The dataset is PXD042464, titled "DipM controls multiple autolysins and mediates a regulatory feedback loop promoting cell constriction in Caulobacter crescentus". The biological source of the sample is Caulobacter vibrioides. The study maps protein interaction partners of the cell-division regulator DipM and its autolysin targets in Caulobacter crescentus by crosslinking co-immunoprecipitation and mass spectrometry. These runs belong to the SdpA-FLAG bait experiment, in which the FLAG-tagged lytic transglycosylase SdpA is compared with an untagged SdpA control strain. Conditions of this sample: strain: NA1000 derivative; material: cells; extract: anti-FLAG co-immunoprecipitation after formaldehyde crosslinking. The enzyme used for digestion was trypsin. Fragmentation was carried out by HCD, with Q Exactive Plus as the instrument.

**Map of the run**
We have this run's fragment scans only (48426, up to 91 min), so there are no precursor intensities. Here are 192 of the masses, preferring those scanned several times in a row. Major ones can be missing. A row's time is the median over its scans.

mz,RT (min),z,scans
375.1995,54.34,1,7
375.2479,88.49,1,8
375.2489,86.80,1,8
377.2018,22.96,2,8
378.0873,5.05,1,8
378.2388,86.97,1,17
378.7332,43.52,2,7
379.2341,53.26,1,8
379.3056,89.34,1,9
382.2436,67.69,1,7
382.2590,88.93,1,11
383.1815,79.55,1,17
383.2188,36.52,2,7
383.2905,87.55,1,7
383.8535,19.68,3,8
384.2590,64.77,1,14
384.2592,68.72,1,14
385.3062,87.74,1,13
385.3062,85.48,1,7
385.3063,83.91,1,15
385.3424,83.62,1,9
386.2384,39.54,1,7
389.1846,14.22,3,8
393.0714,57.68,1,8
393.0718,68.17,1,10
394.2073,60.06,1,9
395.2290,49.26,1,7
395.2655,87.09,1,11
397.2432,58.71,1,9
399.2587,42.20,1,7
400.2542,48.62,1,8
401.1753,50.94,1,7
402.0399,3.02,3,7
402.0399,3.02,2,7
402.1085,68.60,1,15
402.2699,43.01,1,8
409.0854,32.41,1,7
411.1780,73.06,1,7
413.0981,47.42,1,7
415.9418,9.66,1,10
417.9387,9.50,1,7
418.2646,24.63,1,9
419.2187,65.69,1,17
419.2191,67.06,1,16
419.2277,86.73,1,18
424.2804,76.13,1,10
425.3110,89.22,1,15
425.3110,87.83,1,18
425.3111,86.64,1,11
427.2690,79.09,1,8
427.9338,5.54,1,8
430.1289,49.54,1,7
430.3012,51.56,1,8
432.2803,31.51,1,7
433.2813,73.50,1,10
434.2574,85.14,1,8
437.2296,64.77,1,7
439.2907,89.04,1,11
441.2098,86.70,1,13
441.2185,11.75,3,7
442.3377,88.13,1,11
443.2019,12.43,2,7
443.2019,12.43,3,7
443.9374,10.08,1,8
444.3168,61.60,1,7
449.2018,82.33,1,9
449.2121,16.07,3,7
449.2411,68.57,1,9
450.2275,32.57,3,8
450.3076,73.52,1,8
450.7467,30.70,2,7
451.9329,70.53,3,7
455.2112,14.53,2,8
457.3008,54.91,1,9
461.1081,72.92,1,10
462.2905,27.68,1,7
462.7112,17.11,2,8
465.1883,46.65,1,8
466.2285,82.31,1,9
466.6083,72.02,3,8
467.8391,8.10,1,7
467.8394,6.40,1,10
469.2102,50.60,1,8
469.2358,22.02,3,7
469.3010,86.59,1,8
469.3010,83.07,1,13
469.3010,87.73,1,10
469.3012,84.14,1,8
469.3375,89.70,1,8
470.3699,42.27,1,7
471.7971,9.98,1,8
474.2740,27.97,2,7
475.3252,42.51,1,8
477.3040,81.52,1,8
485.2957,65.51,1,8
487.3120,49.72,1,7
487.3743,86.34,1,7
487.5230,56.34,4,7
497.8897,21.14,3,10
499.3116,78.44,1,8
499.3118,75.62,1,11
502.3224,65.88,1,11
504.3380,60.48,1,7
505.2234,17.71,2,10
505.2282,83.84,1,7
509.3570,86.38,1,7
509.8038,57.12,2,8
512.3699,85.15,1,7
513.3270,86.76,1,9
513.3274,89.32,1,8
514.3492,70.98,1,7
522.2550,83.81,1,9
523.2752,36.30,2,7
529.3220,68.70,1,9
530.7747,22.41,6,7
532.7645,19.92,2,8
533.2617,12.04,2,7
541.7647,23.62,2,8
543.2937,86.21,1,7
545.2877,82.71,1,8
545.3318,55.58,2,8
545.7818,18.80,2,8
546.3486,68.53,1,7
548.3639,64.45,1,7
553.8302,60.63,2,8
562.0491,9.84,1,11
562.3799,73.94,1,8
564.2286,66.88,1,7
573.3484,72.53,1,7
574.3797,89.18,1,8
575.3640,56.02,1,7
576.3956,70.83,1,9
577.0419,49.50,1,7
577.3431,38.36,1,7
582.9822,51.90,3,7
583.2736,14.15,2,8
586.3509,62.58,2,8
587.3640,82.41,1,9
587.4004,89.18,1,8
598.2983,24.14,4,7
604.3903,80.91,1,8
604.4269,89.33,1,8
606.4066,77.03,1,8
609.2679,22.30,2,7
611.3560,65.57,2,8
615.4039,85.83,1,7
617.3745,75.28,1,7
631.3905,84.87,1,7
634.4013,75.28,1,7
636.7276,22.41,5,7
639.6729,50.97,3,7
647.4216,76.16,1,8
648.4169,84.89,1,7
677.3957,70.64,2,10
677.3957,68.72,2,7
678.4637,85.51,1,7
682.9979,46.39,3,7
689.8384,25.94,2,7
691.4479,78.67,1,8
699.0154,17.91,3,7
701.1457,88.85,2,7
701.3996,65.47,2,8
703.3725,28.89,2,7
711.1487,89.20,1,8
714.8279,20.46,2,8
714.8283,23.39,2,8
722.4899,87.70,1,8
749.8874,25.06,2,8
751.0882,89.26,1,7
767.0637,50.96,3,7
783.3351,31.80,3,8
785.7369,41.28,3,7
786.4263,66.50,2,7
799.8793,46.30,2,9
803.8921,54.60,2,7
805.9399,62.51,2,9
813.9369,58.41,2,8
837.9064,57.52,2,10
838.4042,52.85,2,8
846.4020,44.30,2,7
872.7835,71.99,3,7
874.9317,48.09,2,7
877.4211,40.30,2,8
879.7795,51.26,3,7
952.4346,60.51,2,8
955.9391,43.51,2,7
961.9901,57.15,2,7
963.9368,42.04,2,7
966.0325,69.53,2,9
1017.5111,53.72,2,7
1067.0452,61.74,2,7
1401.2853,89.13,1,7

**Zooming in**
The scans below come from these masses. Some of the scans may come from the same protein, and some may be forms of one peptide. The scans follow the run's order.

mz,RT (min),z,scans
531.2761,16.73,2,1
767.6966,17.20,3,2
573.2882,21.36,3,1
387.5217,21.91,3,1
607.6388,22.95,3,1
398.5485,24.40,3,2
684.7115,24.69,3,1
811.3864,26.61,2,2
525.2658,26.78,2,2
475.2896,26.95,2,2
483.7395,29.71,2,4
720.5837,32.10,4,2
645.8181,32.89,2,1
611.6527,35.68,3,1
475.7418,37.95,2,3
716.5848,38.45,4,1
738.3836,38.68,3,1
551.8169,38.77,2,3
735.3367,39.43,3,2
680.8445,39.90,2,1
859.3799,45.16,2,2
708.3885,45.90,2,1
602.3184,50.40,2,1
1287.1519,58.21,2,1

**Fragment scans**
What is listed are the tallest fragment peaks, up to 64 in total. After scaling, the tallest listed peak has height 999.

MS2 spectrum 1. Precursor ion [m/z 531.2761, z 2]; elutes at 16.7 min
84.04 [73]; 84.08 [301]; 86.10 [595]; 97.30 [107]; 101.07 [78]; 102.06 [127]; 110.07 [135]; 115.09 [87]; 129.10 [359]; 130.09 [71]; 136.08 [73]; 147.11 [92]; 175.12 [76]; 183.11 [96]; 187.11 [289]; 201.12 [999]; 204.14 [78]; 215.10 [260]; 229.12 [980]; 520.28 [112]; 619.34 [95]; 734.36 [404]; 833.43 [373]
Suggested sequence: VEVDVTNTGK
P(correct): 0.99
Source protein: beta-glucosidase (CCNA_03149, A0A0H3CBJ4)
Labelled peaks: 147.11 (y1), 204.14 (y2), 520.28 (y5), 619.34 (y6), 734.36 (y7), 833.43 (y8), 229.12 (b2), 129.10 (y1-H2O), 130.09 (y1-NH3), 187.11 (y2-NH3), 201.12 (a2), 215.10 (int. VD), 84.04 (immonium E-H2O), 84.08 (immonium K-NH3), 102.06 (immonium E)

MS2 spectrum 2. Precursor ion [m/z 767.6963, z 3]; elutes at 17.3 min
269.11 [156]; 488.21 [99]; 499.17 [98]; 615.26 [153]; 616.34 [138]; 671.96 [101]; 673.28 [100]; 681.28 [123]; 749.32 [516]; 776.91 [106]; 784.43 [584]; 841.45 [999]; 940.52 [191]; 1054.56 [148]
Suggested sequence: HMTGHGQPENGTNVGPAQIAER
P(correct): 0.90
Source protein: beta-glucosidase (CCNA_03149, A0A0H3CBJ4)
Labelled peaks: 616.34 (y5), 784.43 (y7), 841.45 (y8), 940.52 (y9), 1054.56 (y10), 269.11 (b2), 749.32 (b7), 488.21 (b9²⁺), 681.28 (b13²⁺), 615.26 (b12-H2O²⁺)

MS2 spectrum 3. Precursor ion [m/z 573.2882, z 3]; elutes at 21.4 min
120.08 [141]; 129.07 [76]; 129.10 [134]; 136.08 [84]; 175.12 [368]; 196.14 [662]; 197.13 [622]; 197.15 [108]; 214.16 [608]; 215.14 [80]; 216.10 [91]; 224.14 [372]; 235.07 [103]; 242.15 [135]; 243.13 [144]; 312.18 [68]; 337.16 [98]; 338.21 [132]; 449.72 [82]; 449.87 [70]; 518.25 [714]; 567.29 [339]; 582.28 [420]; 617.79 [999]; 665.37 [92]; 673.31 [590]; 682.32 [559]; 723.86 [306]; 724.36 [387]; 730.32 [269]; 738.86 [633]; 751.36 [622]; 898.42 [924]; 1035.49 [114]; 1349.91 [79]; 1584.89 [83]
Suggested sequence: QLLEAGAHFGH(ox)QTHR
P(correct): 0.60
Other candidates: QLLEAGAHFGHQTH(ox)R, probability 0.10
The site of the modification is ambiguous.
Source protein: Small ribosomal subunit protein uS2 (rpsB, B8GWS3), if the peptide is right
Labelled peaks for the first candidate: 175.12 (y1), 312.18 (y2), 751.36 (y6), 898.42 (y7), 449.72 (y7²⁺), 1035.49 (y8), 518.25 (y8²⁺), 582.28 (y10²⁺), 617.79 (y11²⁺), 682.32 (y12²⁺), 738.86 (y13²⁺), 242.15 (b2), 673.31 (y12-H2O²⁺), 224.14 (b2-H2O), 338.21 (b3-NH3), 665.37 (b7-H2O), 214.16 (a2), 567.29 (p-H2O³⁺), 129.07 (int. AG), 215.14 (int. LE-CO), 243.13 (int. LE), 337.16 (int. AGAH), 120.08 (immonium F)

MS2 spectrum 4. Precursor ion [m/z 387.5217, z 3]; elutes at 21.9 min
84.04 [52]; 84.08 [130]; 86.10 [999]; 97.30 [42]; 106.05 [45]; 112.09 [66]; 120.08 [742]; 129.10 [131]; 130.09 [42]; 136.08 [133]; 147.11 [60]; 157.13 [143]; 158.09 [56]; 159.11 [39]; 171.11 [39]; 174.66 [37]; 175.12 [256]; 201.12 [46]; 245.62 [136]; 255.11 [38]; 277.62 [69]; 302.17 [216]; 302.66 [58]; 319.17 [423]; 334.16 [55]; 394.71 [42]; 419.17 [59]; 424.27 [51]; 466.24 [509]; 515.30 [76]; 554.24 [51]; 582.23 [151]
Suggested sequence: M(ox)DRYIFGSR
P(correct): 0.99
Source protein: Small ribosomal subunit protein uS2 (rpsB, B8GWS3)
Labelled peaks: 175.12 (y1), 319.17 (y3), 466.24 (y4), 419.17 (b3), 582.23 (b4), 158.09 (y1-NH3), 554.24 (a4), 86.10 (immonium L/I), 112.09 (immonium R-NH3), 120.08 (immonium F), 136.08 (immonium Y)

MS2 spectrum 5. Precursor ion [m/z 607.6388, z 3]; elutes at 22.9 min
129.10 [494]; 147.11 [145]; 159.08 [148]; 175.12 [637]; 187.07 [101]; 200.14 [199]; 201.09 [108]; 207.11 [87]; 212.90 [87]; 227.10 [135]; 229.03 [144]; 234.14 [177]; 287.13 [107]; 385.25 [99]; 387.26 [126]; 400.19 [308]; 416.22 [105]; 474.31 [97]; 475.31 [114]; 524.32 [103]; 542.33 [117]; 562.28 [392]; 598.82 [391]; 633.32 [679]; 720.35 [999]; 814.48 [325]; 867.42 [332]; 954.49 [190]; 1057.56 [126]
Suggested sequence: AKIQTPEGEFSAEQASK
P(correct): 0.99
Source protein: beta-glucosidase (CCNA_03149, A0A0H3CBJ4)
Labelled peaks: 147.11 (y1), 234.14 (y2), 562.28 (y5), 633.32 (y6), 720.35 (y7), 867.42 (y8), 200.14 (b2), 542.33 (b5), 954.49 (b9), 129.10 (y1-H2O), 416.22 (y4-NH3), 524.32 (b5-H2O), 159.08 (int. SA), 187.07 (int. EG), 201.09 (int. AE), 227.10 (int. PE), 287.13 (int. QAS)

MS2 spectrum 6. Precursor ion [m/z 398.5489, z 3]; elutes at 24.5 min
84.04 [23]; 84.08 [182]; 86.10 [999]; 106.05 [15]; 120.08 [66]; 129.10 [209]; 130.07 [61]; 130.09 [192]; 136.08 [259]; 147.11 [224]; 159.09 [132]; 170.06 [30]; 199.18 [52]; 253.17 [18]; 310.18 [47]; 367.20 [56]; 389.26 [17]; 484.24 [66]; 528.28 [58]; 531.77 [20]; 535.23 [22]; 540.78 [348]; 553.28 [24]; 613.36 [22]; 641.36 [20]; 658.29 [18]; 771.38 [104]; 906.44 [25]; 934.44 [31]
Suggested sequence: ILREEWGYK
P(correct): 0.99
Source protein: beta-glucosidase (CCNA_03149, A0A0H3CBJ4)
Labelled peaks: 147.11 (y1), 310.18 (y2), 367.20 (y3), 553.28 (y4), 484.24 (y7²⁺), 540.78 (y8²⁺), 641.36 (b5), 129.10 (y1-H2O), 130.09 (y1-NH3), 531.77 (y8-H2O²⁺), 199.18 (a2), 613.36 (a5), 528.28 (int. LREE), 84.04 (immonium E-H2O), 84.08 (immonium K-NH3), 86.10 (immonium L/I), 136.08 (immonium Y), 159.09 (immonium W)

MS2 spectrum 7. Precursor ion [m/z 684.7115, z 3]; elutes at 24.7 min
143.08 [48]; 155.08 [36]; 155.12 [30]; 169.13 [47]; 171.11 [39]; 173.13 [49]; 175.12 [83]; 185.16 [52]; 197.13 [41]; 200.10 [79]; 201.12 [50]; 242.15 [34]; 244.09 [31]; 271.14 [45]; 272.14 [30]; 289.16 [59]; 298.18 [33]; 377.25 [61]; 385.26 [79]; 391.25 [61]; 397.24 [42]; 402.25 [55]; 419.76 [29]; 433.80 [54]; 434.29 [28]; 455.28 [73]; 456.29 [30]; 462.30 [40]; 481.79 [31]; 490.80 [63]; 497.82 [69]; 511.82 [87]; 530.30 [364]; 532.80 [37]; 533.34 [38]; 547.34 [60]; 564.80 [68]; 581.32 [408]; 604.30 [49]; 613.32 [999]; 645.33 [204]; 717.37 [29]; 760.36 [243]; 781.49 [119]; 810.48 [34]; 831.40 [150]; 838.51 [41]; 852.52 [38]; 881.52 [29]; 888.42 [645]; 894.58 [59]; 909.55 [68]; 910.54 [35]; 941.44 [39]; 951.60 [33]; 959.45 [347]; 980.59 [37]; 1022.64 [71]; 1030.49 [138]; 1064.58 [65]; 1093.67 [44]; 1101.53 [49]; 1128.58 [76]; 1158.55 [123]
Suggested sequence: KGAKPVTVIGAAAGADDGAINR
P(correct): 0.99
Source protein: beta-glucosidase (CCNA_03149, A0A0H3CBJ4)
Labelled peaks: 175.12 (y1), 289.16 (y2), 402.25 (y3), 530.30 (y5), 645.33 (y6), 760.36 (y7), 831.40 (y8), 888.42 (y9), 959.45 (y10), 1030.49 (y11), 1101.53 (y12), 1158.55 (y13), 385.26 (b4), 781.49 (b8), 391.25 (b8²⁺), 894.58 (b9), 951.60 (b10), 1022.64 (b11), 511.82 (b11²⁺), 1093.67 (b12), 547.34 (b12²⁺), 272.14 (y2-NH3), 941.44 (y10-H2O), 143.08 (int. AA), 169.13 (int. PV-CO), 171.11 (int. IG), 173.13 (int. VT-CO), 197.13 (int. PV), 200.10 (int. GAA), 201.12 (int. VT), 242.15 (int. IGA), 244.09 (int. GAD), 271.14 (int. GAAA), 298.18 (int. PVT), 397.24 (int. PVTV)

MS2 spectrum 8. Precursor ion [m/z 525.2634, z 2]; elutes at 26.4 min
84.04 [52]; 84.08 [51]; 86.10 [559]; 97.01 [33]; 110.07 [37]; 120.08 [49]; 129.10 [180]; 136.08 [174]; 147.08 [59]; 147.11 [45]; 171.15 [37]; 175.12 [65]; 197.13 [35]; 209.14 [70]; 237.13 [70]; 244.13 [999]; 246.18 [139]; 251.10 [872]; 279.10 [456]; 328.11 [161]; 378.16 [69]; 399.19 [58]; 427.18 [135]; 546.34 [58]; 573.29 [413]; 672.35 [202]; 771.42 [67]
Suggested sequence: DYVVPDDVK
P(correct): 0.99
Source protein: MoxR-like ATPase (CCNA_00601, A0A0H3C7C5)
Labelled peaks: 147.11 (y1), 246.18 (y2), 573.29 (y5), 672.35 (y6), 771.42 (y7), 279.10 (b2), 378.16 (b3), 129.10 (y1-H2O), 251.10 (a2), 197.13 (int. VP), 328.11 (int. PDD), 427.18 (int. VPDD), 84.08 (immonium K-NH3), 136.08 (immonium Y)

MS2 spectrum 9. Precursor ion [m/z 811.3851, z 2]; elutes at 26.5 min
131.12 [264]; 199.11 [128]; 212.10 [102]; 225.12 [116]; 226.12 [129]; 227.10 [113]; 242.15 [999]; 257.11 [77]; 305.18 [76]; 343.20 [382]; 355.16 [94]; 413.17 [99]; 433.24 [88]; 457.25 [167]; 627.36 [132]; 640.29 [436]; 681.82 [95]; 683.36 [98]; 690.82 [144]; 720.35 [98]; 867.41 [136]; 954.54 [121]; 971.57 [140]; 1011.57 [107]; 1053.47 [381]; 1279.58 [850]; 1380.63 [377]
Suggested sequence: IQTPEGEFSAEQASK
P(correct): 0.99
Source protein: beta-glucosidase (CCNA_03149, A0A0H3CBJ4)
Labelled peaks: 305.18 (y3), 433.24 (y4), 720.35 (y7), 1279.58 (y12), 640.29 (y12²⁺), 1380.63 (y13), 690.82 (y13²⁺), 242.15 (b2), 343.20 (b3), 681.82 (y13-H2O²⁺), 225.12 (b2-NH3), 199.11 (int. TP), 227.10 (int. PE), 413.17 (int. PEGE)

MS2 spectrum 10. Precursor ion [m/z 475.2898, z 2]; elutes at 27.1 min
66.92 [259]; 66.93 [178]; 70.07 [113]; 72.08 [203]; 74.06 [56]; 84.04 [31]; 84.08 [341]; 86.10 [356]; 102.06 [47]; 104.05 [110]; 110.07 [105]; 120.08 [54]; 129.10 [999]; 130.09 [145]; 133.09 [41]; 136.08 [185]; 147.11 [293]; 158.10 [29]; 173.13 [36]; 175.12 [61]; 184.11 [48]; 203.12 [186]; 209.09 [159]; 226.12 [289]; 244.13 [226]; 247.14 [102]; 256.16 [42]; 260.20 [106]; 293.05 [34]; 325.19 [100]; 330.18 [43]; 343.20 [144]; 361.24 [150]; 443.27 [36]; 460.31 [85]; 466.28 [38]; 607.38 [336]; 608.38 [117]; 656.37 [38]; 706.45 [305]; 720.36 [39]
Suggested sequence: DKVFVTLK
P(correct): 0.99
Source protein: beta-glucosidase (CCNA_03149, A0A0H3CBJ4)
Labelled peaks: 147.11 (y1), 260.20 (y2), 361.24 (y3), 460.31 (y4), 607.38 (y5), 706.45 (y6), 244.13 (b2), 343.20 (b3), 129.10 (y1-H2O), 130.09 (y1-NH3), 226.12 (b2-H2O), 325.19 (b3-H2O), 466.28 (p-H2O²⁺), 247.14 (int. VF), 72.08 (immonium V), 74.06 (immonium T), 84.08 (immonium K-NH3), 86.10 (immonium L/I), 120.08 (immonium F)

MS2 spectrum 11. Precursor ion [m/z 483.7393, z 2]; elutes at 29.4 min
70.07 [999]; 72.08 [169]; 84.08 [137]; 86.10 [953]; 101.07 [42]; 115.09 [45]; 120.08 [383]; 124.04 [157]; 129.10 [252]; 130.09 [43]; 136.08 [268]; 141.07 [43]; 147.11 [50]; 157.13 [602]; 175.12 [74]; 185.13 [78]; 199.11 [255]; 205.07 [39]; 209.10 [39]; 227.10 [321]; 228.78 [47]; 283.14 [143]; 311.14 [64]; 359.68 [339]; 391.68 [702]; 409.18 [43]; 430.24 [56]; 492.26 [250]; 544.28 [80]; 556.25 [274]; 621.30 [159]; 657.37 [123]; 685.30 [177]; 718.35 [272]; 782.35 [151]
Suggested sequence: ALPEFSM(ox)R
P(correct): 0.99
Source protein: Small ribosomal subunit protein uS2 (rpsB, B8GWS3)
Labelled peaks: 175.12 (y1), 409.18 (y3), 556.25 (y4), 685.30 (y5), 782.35 (y6), 391.68 (y6²⁺), 185.13 (b2), 492.26 (y4-CH4SO), 621.30 (y5-CH4SO), 718.35 (y6-CH4SO), 359.68 (y6-CH4SO²⁺), 157.13 (a2), 199.11 (int. PE-CO), 227.10 (int. PE), 70.07 (immonium P), 86.10 (immonium L/I), 120.08 (immonium F)

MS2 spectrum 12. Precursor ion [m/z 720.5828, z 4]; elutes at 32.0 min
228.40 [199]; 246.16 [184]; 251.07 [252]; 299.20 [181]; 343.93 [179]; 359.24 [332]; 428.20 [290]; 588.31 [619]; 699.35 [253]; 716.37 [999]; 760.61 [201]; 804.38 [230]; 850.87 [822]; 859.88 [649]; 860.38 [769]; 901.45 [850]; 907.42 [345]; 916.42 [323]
Suggested sequence: EAWADHHLGDRDSLDLM(ox)GQQNDLAR
P(correct): 0.90
Source protein: beta-glucosidase (CCNA_03149, A0A0H3CBJ4)
Labelled peaks: 246.16 (y2), 359.24 (y3), 588.31 (y5), 716.37 (y6), 901.45 (y8), 859.88 (b15²⁺), 916.42 (b16²⁺), 699.35 (y6-NH3), 850.87 (b15-H2O²⁺), 907.42 (b16-H2O²⁺), 860.38 (b15²⁺ iso1)

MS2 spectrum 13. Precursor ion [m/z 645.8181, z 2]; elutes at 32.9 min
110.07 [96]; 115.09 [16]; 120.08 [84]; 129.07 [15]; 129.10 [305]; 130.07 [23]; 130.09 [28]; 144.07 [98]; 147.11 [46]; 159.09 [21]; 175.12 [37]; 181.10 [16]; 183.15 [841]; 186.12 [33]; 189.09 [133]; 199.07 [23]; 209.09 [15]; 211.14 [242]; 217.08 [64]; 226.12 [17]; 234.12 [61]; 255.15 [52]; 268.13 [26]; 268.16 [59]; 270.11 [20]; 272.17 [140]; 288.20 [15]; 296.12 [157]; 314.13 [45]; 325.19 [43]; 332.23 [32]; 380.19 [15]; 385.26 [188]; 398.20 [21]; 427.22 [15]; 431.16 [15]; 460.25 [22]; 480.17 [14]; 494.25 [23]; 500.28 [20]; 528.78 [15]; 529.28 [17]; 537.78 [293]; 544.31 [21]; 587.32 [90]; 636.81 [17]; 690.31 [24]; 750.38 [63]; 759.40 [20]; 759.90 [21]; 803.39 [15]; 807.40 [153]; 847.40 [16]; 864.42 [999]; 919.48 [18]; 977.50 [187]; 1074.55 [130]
Suggested sequence: DTPIGGYSDIPR
P(correct): 0.99
Source protein: beta-glucosidase (CCNA_03149, A0A0H3CBJ4)
Labelled peaks: 175.12 (y1), 272.17 (y2), 385.26 (y3), 500.28 (y4), 587.32 (y5), 750.38 (y6), 807.40 (y7), 864.42 (y8), 977.50 (y9), 1074.55 (y10), 537.78 (y10²⁺), 217.08 (b2), 314.13 (b3), 427.22 (b4), 255.15 (y2-NH3), 847.40 (y8-NH3), 528.78 (y10-H2O²⁺), 199.07 (b2-H2O), 296.12 (b3-H2O), 189.09 (a2), 636.81 (p-H2O²⁺), 183.15 (int. PI-CO), 211.14 (int. PI), 268.16 (int. PIG), 325.19 (int. PIGG), 529.28 (y10-H2O²⁺ iso1)

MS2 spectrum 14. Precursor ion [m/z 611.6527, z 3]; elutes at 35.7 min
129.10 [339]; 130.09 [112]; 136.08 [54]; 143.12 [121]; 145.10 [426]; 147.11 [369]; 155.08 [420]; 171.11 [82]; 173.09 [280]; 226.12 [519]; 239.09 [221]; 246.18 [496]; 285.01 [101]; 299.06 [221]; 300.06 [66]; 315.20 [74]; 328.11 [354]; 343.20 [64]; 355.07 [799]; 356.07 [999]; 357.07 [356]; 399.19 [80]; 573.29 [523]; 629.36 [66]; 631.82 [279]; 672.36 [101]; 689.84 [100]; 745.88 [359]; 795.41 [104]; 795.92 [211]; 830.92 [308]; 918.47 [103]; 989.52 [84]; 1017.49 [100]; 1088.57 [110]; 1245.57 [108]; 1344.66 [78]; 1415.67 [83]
Compared with scan 8, the neutral mass is about 783.42 Da heavier. Recurring here: that scan's y1, y2, y5 and y6.
Suggested sequence: ATAVLDGRDYVVPDDVK
P(correct): 0.99
Source protein: MoxR-like ATPase (CCNA_00601, A0A0H3C7C5)
Labelled peaks: 147.11 (y1), 246.18 (y2), 573.29 (y5), 672.36 (y6), 631.82 (y11²⁺), 745.88 (y13²⁺), 795.41 (y14²⁺), 830.92 (y15²⁺), 173.09 (b2), 343.20 (b4), 129.10 (y1-H2O), 130.09 (y1-NH3), 155.08 (b2-H2O), 226.12 (b3-H2O), 145.10 (a2), 315.20 (a4), 143.12 (int. AV-CO), 171.11 (int. AV), 328.11 (int. PDD), 136.08 (immonium Y)

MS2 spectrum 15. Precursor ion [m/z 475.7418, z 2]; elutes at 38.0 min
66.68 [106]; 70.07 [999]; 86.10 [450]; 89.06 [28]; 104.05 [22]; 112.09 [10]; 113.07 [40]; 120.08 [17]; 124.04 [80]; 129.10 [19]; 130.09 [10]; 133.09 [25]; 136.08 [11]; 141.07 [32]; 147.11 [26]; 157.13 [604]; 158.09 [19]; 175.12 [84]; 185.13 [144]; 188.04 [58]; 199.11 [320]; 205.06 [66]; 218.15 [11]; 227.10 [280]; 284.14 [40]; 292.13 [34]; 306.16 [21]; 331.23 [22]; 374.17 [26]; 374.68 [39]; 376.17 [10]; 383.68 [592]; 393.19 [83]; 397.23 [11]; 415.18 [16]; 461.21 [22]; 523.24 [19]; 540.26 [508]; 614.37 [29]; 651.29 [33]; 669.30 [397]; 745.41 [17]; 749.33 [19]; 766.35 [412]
Relative to scan 11, the neutral mass is about 16.00 Da lighter. The peaks in common include scan 11's b2 and y1. Shifted by that mass, divided by the ion's charge: that scan's y3 to 393.19, y4 to 540.26, y5 to 669.30, y6 to 766.35, y6²⁺ to 383.68.
Suggested sequence: ALPEFSMR
P(correct): 0.99
Source protein: Small ribosomal subunit protein uS2 (rpsB, B8GWS3)
Labelled peaks: 175.12 (y1), 306.16 (y2), 393.19 (y3), 540.26 (y4), 669.30 (y5), 766.35 (y6), 383.68 (y6²⁺), 185.13 (b2), 158.09 (y1-NH3), 376.17 (y3-NH3), 523.24 (y4-NH3), 651.29 (y5-H2O), 749.33 (y6-NH3), 374.68 (y6-H2O²⁺), 157.13 (a2), 199.11 (int. PE-CO), 227.10 (int. PE), 374.17 (int. PEF), 461.21 (int. PEFS), 70.07 (immonium P), 86.10 (immonium L/I), 104.05 (immonium M), 112.09 (immonium R-NH3), 120.08 (immonium F)

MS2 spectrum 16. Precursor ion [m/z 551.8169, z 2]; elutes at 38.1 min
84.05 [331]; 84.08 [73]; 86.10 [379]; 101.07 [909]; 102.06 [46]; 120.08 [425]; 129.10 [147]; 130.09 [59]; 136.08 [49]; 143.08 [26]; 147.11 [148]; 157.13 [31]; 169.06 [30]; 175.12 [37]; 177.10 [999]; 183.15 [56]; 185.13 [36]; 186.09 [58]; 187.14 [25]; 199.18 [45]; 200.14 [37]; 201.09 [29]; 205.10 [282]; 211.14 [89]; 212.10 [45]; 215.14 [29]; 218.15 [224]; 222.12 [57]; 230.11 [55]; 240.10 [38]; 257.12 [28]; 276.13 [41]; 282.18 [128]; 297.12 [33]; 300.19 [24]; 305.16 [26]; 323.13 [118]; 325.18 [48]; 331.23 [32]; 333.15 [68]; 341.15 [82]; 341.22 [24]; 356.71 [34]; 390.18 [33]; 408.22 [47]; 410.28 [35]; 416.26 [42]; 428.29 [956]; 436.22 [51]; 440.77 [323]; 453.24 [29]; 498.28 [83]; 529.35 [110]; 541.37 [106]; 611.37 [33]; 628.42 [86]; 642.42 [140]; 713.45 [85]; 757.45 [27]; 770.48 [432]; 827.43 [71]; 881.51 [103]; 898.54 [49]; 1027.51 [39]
Suggested sequence: GFQGATLPLAK
P(correct): 0.99
Source protein: beta-glucosidase (CCNA_03149, A0A0H3CBJ4)
Labelled peaks: 147.11 (y1), 218.15 (y2), 331.23 (y3), 428.29 (y4), 541.37 (y5), 642.42 (y6), 713.45 (y7), 770.48 (y8), 898.54 (y9), 205.10 (b2), 333.15 (b3), 390.18 (b4), 129.10 (y1-H2O), 130.09 (y1-NH3), 200.14 (y2-H2O), 410.28 (y4-H2O), 881.51 (y9-NH3), 440.77 (y9-H2O²⁺), 177.10 (a2), 305.16 (a3), 157.13 (int. LA-CO), 183.15 (int. LP-CO), 185.13 (int. LA), 186.09 (int. QG), 187.14 (int. TL-CO), 211.14 (int. LP), 212.10 (int. GAT-H2O), 215.14 (int. TL), 230.11 (int. GAT), 257.12 (int. QGA), 276.13 (int. FQ), 282.18 (int. PLA), 84.05 (immonium Q-NH3), 84.08 (immonium K-NH3), 86.10 (immonium L/I), 101.07 (immonium Q), 120.08 (immonium F)
Apparently also in the isolation window: RVNQLTDAEVLQIR/3 at m/z 552.31, with 175.12 (y1), 416.26 (y3), 498.28 (b4), 529.35 (y4), 611.37 (b5), 628.42 (y5), 757.45 (y6), 827.43 (b7), 1027.51 (b9)

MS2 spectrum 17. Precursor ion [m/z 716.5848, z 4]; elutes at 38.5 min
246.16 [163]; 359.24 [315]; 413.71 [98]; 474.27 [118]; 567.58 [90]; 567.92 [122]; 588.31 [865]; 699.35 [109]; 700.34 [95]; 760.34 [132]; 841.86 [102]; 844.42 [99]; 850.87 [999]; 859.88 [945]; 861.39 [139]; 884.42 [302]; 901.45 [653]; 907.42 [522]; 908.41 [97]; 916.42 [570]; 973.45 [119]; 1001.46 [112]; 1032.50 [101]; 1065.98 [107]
Relative to scan 12, the neutral mass is about 15.99 Da lighter. The peaks in common include scan 12's b15²⁺, b16²⁺, y2, y3, y5 and y8.
Suggested sequence: EAWADHHLGDRDSLDLMGQQNDLAR
P(correct): 0.90
Source protein: beta-glucosidase (CCNA_03149, A0A0H3CBJ4)
Labelled peaks: 246.16 (y2), 359.24 (y3), 474.27 (y4), 588.31 (y5), 844.42 (y7), 901.45 (y8), 1032.50 (y9), 859.88 (b15²⁺), 916.42 (b16²⁺), 699.35 (y6-NH3), 413.71 (y7-H2O²⁺), 884.42 (y8-NH3), 850.87 (b15-H2O²⁺), 907.42 (b16-H2O²⁺), 1001.46 (b18-H2O²⁺), 1065.98 (b19-NH3²⁺)

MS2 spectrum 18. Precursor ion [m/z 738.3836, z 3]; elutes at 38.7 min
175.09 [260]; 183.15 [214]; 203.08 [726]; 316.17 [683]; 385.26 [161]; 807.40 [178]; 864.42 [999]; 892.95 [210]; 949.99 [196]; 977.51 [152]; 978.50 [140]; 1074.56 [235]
Compared with scan 13, the neutral mass is about 922.51 Da heavier. The peaks in common include that scan's y3, y7, y8, y9 and y10.
Suggested sequence: MALLGTHAKDTPIGGYSDIPR
P(correct): 0.90
Source protein: beta-glucosidase (CCNA_03149, A0A0H3CBJ4)
Labelled peaks: 385.26 (y3), 807.40 (y7), 864.42 (y8), 977.51 (y9), 1074.56 (y10), 892.95 (y17²⁺), 203.08 (b2), 316.17 (b3), 175.09 (a2)

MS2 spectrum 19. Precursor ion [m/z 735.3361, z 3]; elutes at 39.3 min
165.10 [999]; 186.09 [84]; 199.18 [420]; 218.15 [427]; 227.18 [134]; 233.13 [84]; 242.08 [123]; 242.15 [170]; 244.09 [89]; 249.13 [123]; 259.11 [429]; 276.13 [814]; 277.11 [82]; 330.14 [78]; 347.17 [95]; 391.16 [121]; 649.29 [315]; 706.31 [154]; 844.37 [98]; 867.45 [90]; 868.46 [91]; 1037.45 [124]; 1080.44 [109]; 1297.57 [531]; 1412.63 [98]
Suggested sequence: FQAGLFENPYC(cam)DEKTADAK
P(correct): 0.90
Source protein: beta-glucosidase (CCNA_03149, A0A0H3CBJ4)
Labelled peaks: 218.15 (y2), 1037.45 (y9), 1297.57 (y11), 649.29 (y11²⁺), 706.31 (y12²⁺), 844.37 (y14²⁺), 276.13 (b2), 347.17 (b3), 259.11 (b2-NH3), 330.14 (b3-NH3), 242.15 (int. AGL), 244.09 (int. EN), 391.16 (int. FEN)

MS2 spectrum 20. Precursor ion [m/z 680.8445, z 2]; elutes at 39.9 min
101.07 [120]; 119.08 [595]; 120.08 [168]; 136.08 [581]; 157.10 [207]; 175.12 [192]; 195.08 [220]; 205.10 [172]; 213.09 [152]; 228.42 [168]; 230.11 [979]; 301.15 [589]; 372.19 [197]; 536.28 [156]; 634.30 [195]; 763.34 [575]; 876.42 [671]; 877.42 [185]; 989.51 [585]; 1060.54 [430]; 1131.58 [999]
Suggested sequence: TQAALLEAMQER
P(correct): 0.90
Source protein: MoxR-like ATPase (CCNA_00601, A0A0H3C7C5)
Labelled peaks: 175.12 (y1), 634.30 (y5), 763.34 (y6), 876.42 (y7), 989.51 (y8), 1060.54 (y9), 1131.58 (y10), 230.11 (b2), 301.15 (b3), 372.19 (b4), 213.09 (b2-NH3), 101.07 (immonium Q)

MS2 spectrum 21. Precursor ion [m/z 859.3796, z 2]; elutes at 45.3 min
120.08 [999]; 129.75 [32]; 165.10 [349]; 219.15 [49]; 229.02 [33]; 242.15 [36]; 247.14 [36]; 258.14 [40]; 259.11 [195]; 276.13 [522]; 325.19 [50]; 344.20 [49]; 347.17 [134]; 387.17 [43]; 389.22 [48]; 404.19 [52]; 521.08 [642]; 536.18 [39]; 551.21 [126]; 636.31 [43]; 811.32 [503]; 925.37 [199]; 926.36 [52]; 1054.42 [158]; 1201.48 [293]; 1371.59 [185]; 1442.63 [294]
Against scan 19, this peptide measures about 486.24 Da lighter. The peaks in common include that scan's b2 and b3. Shifted by that mass: scan 19's y9 to 551.21 (y4 here), y11 to 811.32 (y6 here).
Suggested sequence: FQAGLFENPYC(cam)DEK
P(correct): 0.99
Source protein: beta-glucosidase (CCNA_03149, A0A0H3CBJ4)
Labelled peaks: 551.21 (y4), 811.32 (y6), 925.37 (y7), 1054.42 (y8), 1201.48 (y9), 1371.59 (y11), 276.13 (b2), 347.17 (b3), 404.19 (b4), 1442.63 (b12), 258.14 (y2-H2O), 259.11 (b2-NH3), 387.17 (b4-NH3), 242.15 (int. AGL), 389.22 (int. AGLF), 536.18 (int. PYC(cam)D), 120.08 (immonium F)

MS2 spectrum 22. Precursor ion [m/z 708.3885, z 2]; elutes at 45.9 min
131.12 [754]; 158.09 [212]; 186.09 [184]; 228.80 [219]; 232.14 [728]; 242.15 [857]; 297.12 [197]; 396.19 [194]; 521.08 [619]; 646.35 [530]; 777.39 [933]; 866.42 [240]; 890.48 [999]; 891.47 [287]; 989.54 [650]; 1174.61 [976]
Suggested sequence: LQGQVLMTVVDGR
P(correct): 0.99
Source protein: Dihydroorotase (CCNA_02526, A0A0H3CAV9)
Labelled peaks: 232.14 (y2), 646.35 (y6), 777.39 (y7), 890.48 (y8), 989.54 (y9), 242.15 (b2), 158.09 (y1-NH3), 186.09 (int. QG)

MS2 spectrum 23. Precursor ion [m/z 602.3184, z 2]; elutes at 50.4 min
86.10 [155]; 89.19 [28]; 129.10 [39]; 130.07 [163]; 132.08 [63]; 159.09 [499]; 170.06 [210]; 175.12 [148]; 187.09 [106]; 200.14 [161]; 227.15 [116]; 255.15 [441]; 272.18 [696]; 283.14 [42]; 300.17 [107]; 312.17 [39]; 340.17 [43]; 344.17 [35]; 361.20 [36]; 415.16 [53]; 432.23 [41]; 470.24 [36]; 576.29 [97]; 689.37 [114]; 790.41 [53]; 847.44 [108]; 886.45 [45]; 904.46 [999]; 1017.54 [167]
Suggested sequence: WLGGTLTNWR
P(correct): 0.99
Source protein: Small ribosomal subunit protein uS2 (rpsB, B8GWS3)
Labelled peaks: 175.12 (y1), 361.20 (y2), 576.29 (y4), 689.37 (y5), 790.41 (y6), 847.44 (y7), 904.46 (y8), 1017.54 (y9), 300.17 (b2), 344.17 (y2-NH3), 886.45 (y8-H2O), 272.18 (a2), 86.10 (immonium L/I), 159.09 (immonium W)

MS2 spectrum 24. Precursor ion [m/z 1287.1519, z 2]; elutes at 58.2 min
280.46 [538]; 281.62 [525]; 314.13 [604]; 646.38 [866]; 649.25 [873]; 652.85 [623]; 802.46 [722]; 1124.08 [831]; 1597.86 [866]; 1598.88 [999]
Suggested sequence: LVDPESGYDGPGGVIVSEGVITDVAK
P(correct): 0.60
Source protein: Dihydroorotase (CCNA_02526, A0A0H3CAV9), if the peptide is right
Labelled peaks: 646.38 (y6), 802.46 (y8), 1597.86 (y17), 314.13 (int. PES), 1598.88 (y17 iso1)

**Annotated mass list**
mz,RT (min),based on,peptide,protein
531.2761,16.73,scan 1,VEVDVTNTGK,beta-glucosidase (A0A0H3CBJ4)
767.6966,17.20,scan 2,HMTGHGQPENGTNVGPAQIAER,beta-glucosidase (A0A0H3CBJ4)
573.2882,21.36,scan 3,QLLEAGAHFGH(ox)QTHR (uncertain),"rpsB, if the peptide is right"
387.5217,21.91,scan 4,M(ox)DRYIFGSR,rpsB
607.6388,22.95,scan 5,AKIQTPEGEFSAEQASK,beta-glucosidase (A0A0H3CBJ4)
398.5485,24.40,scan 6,ILREEWGYK,beta-glucosidase (A0A0H3CBJ4)
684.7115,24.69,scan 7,KGAKPVTVIGAAAGADDGAINR,beta-glucosidase (A0A0H3CBJ4)
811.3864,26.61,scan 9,IQTPEGEFSAEQASK,beta-glucosidase (A0A0H3CBJ4)
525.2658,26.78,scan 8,DYVVPDDVK,MoxR-like ATPase (A0A0H3C7C5)
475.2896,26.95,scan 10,DKVFVTLK,beta-glucosidase (A0A0H3CBJ4)
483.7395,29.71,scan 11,ALPEFSM(ox)R,rpsB
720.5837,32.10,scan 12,EAWADHHLGDRDSLDLM(ox)GQQNDLAR,beta-glucosidase (A0A0H3CBJ4)
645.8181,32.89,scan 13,DTPIGGYSDIPR,beta-glucosidase (A0A0H3CBJ4)
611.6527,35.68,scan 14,ATAVLDGRDYVVPDDVK,MoxR-like ATPase (A0A0H3C7C5)
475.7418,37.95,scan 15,ALPEFSMR,rpsB
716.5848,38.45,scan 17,EAWADHHLGDRDSLDLMGQQNDLAR,beta-glucosidase (A0A0H3CBJ4)
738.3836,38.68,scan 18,MALLGTHAKDTPIGGYSDIPR,beta-glucosidase (A0A0H3CBJ4)
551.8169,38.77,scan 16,GFQGATLPLAK,beta-glucosidase (A0A0H3CBJ4)
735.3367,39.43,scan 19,FQAGLFENPYC(cam)DEKTADAK,beta-glucosidase (A0A0H3CBJ4)
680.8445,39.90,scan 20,TQAALLEAMQER,MoxR-like ATPase (A0A0H3C7C5)
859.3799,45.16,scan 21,FQAGLFENPYC(cam)DEK,beta-glucosidase (A0A0H3CBJ4)
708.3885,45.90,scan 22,LQGQVLMTVVDGR,Dihydroorotase (A0A0H3CAV9)
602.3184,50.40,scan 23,WLGGTLTNWR,rpsB
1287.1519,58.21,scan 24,LVDPESGYDGPGGVIVSEGVITDVAK (uncertain),"Dihydroorotase (A0A0H3CAV9), if the peptide is right"

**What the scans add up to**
- Scans 1, 2, 5, 6, 7, 9, 10, 12, 13, 16, 17, 18, 19 and 21: 13 peptides of beta-glucosidase (CCNA_03149, A0A0H3CBJ4). These scans cover residues 77-93, 109-130, 245-285, 329-337, 411-429, 467-487, 564-588 and 712-721 of its 806 residues.
- Scans 4, 11, 15 and 23: 3 peptides of Small ribosomal subunit protein uS2 (rpsB, B8GWS3). These scans cover residues 2-9, 29-37 and 98-107 of its 268 residues. Scan 3 may belong here too.
- Scans 8, 14 and 20: 3 peptides of MoxR-like ATPase (CCNA_00601, A0A0H3C7C5). These scans cover residues 122-133 and 268-284 of its 323 residues.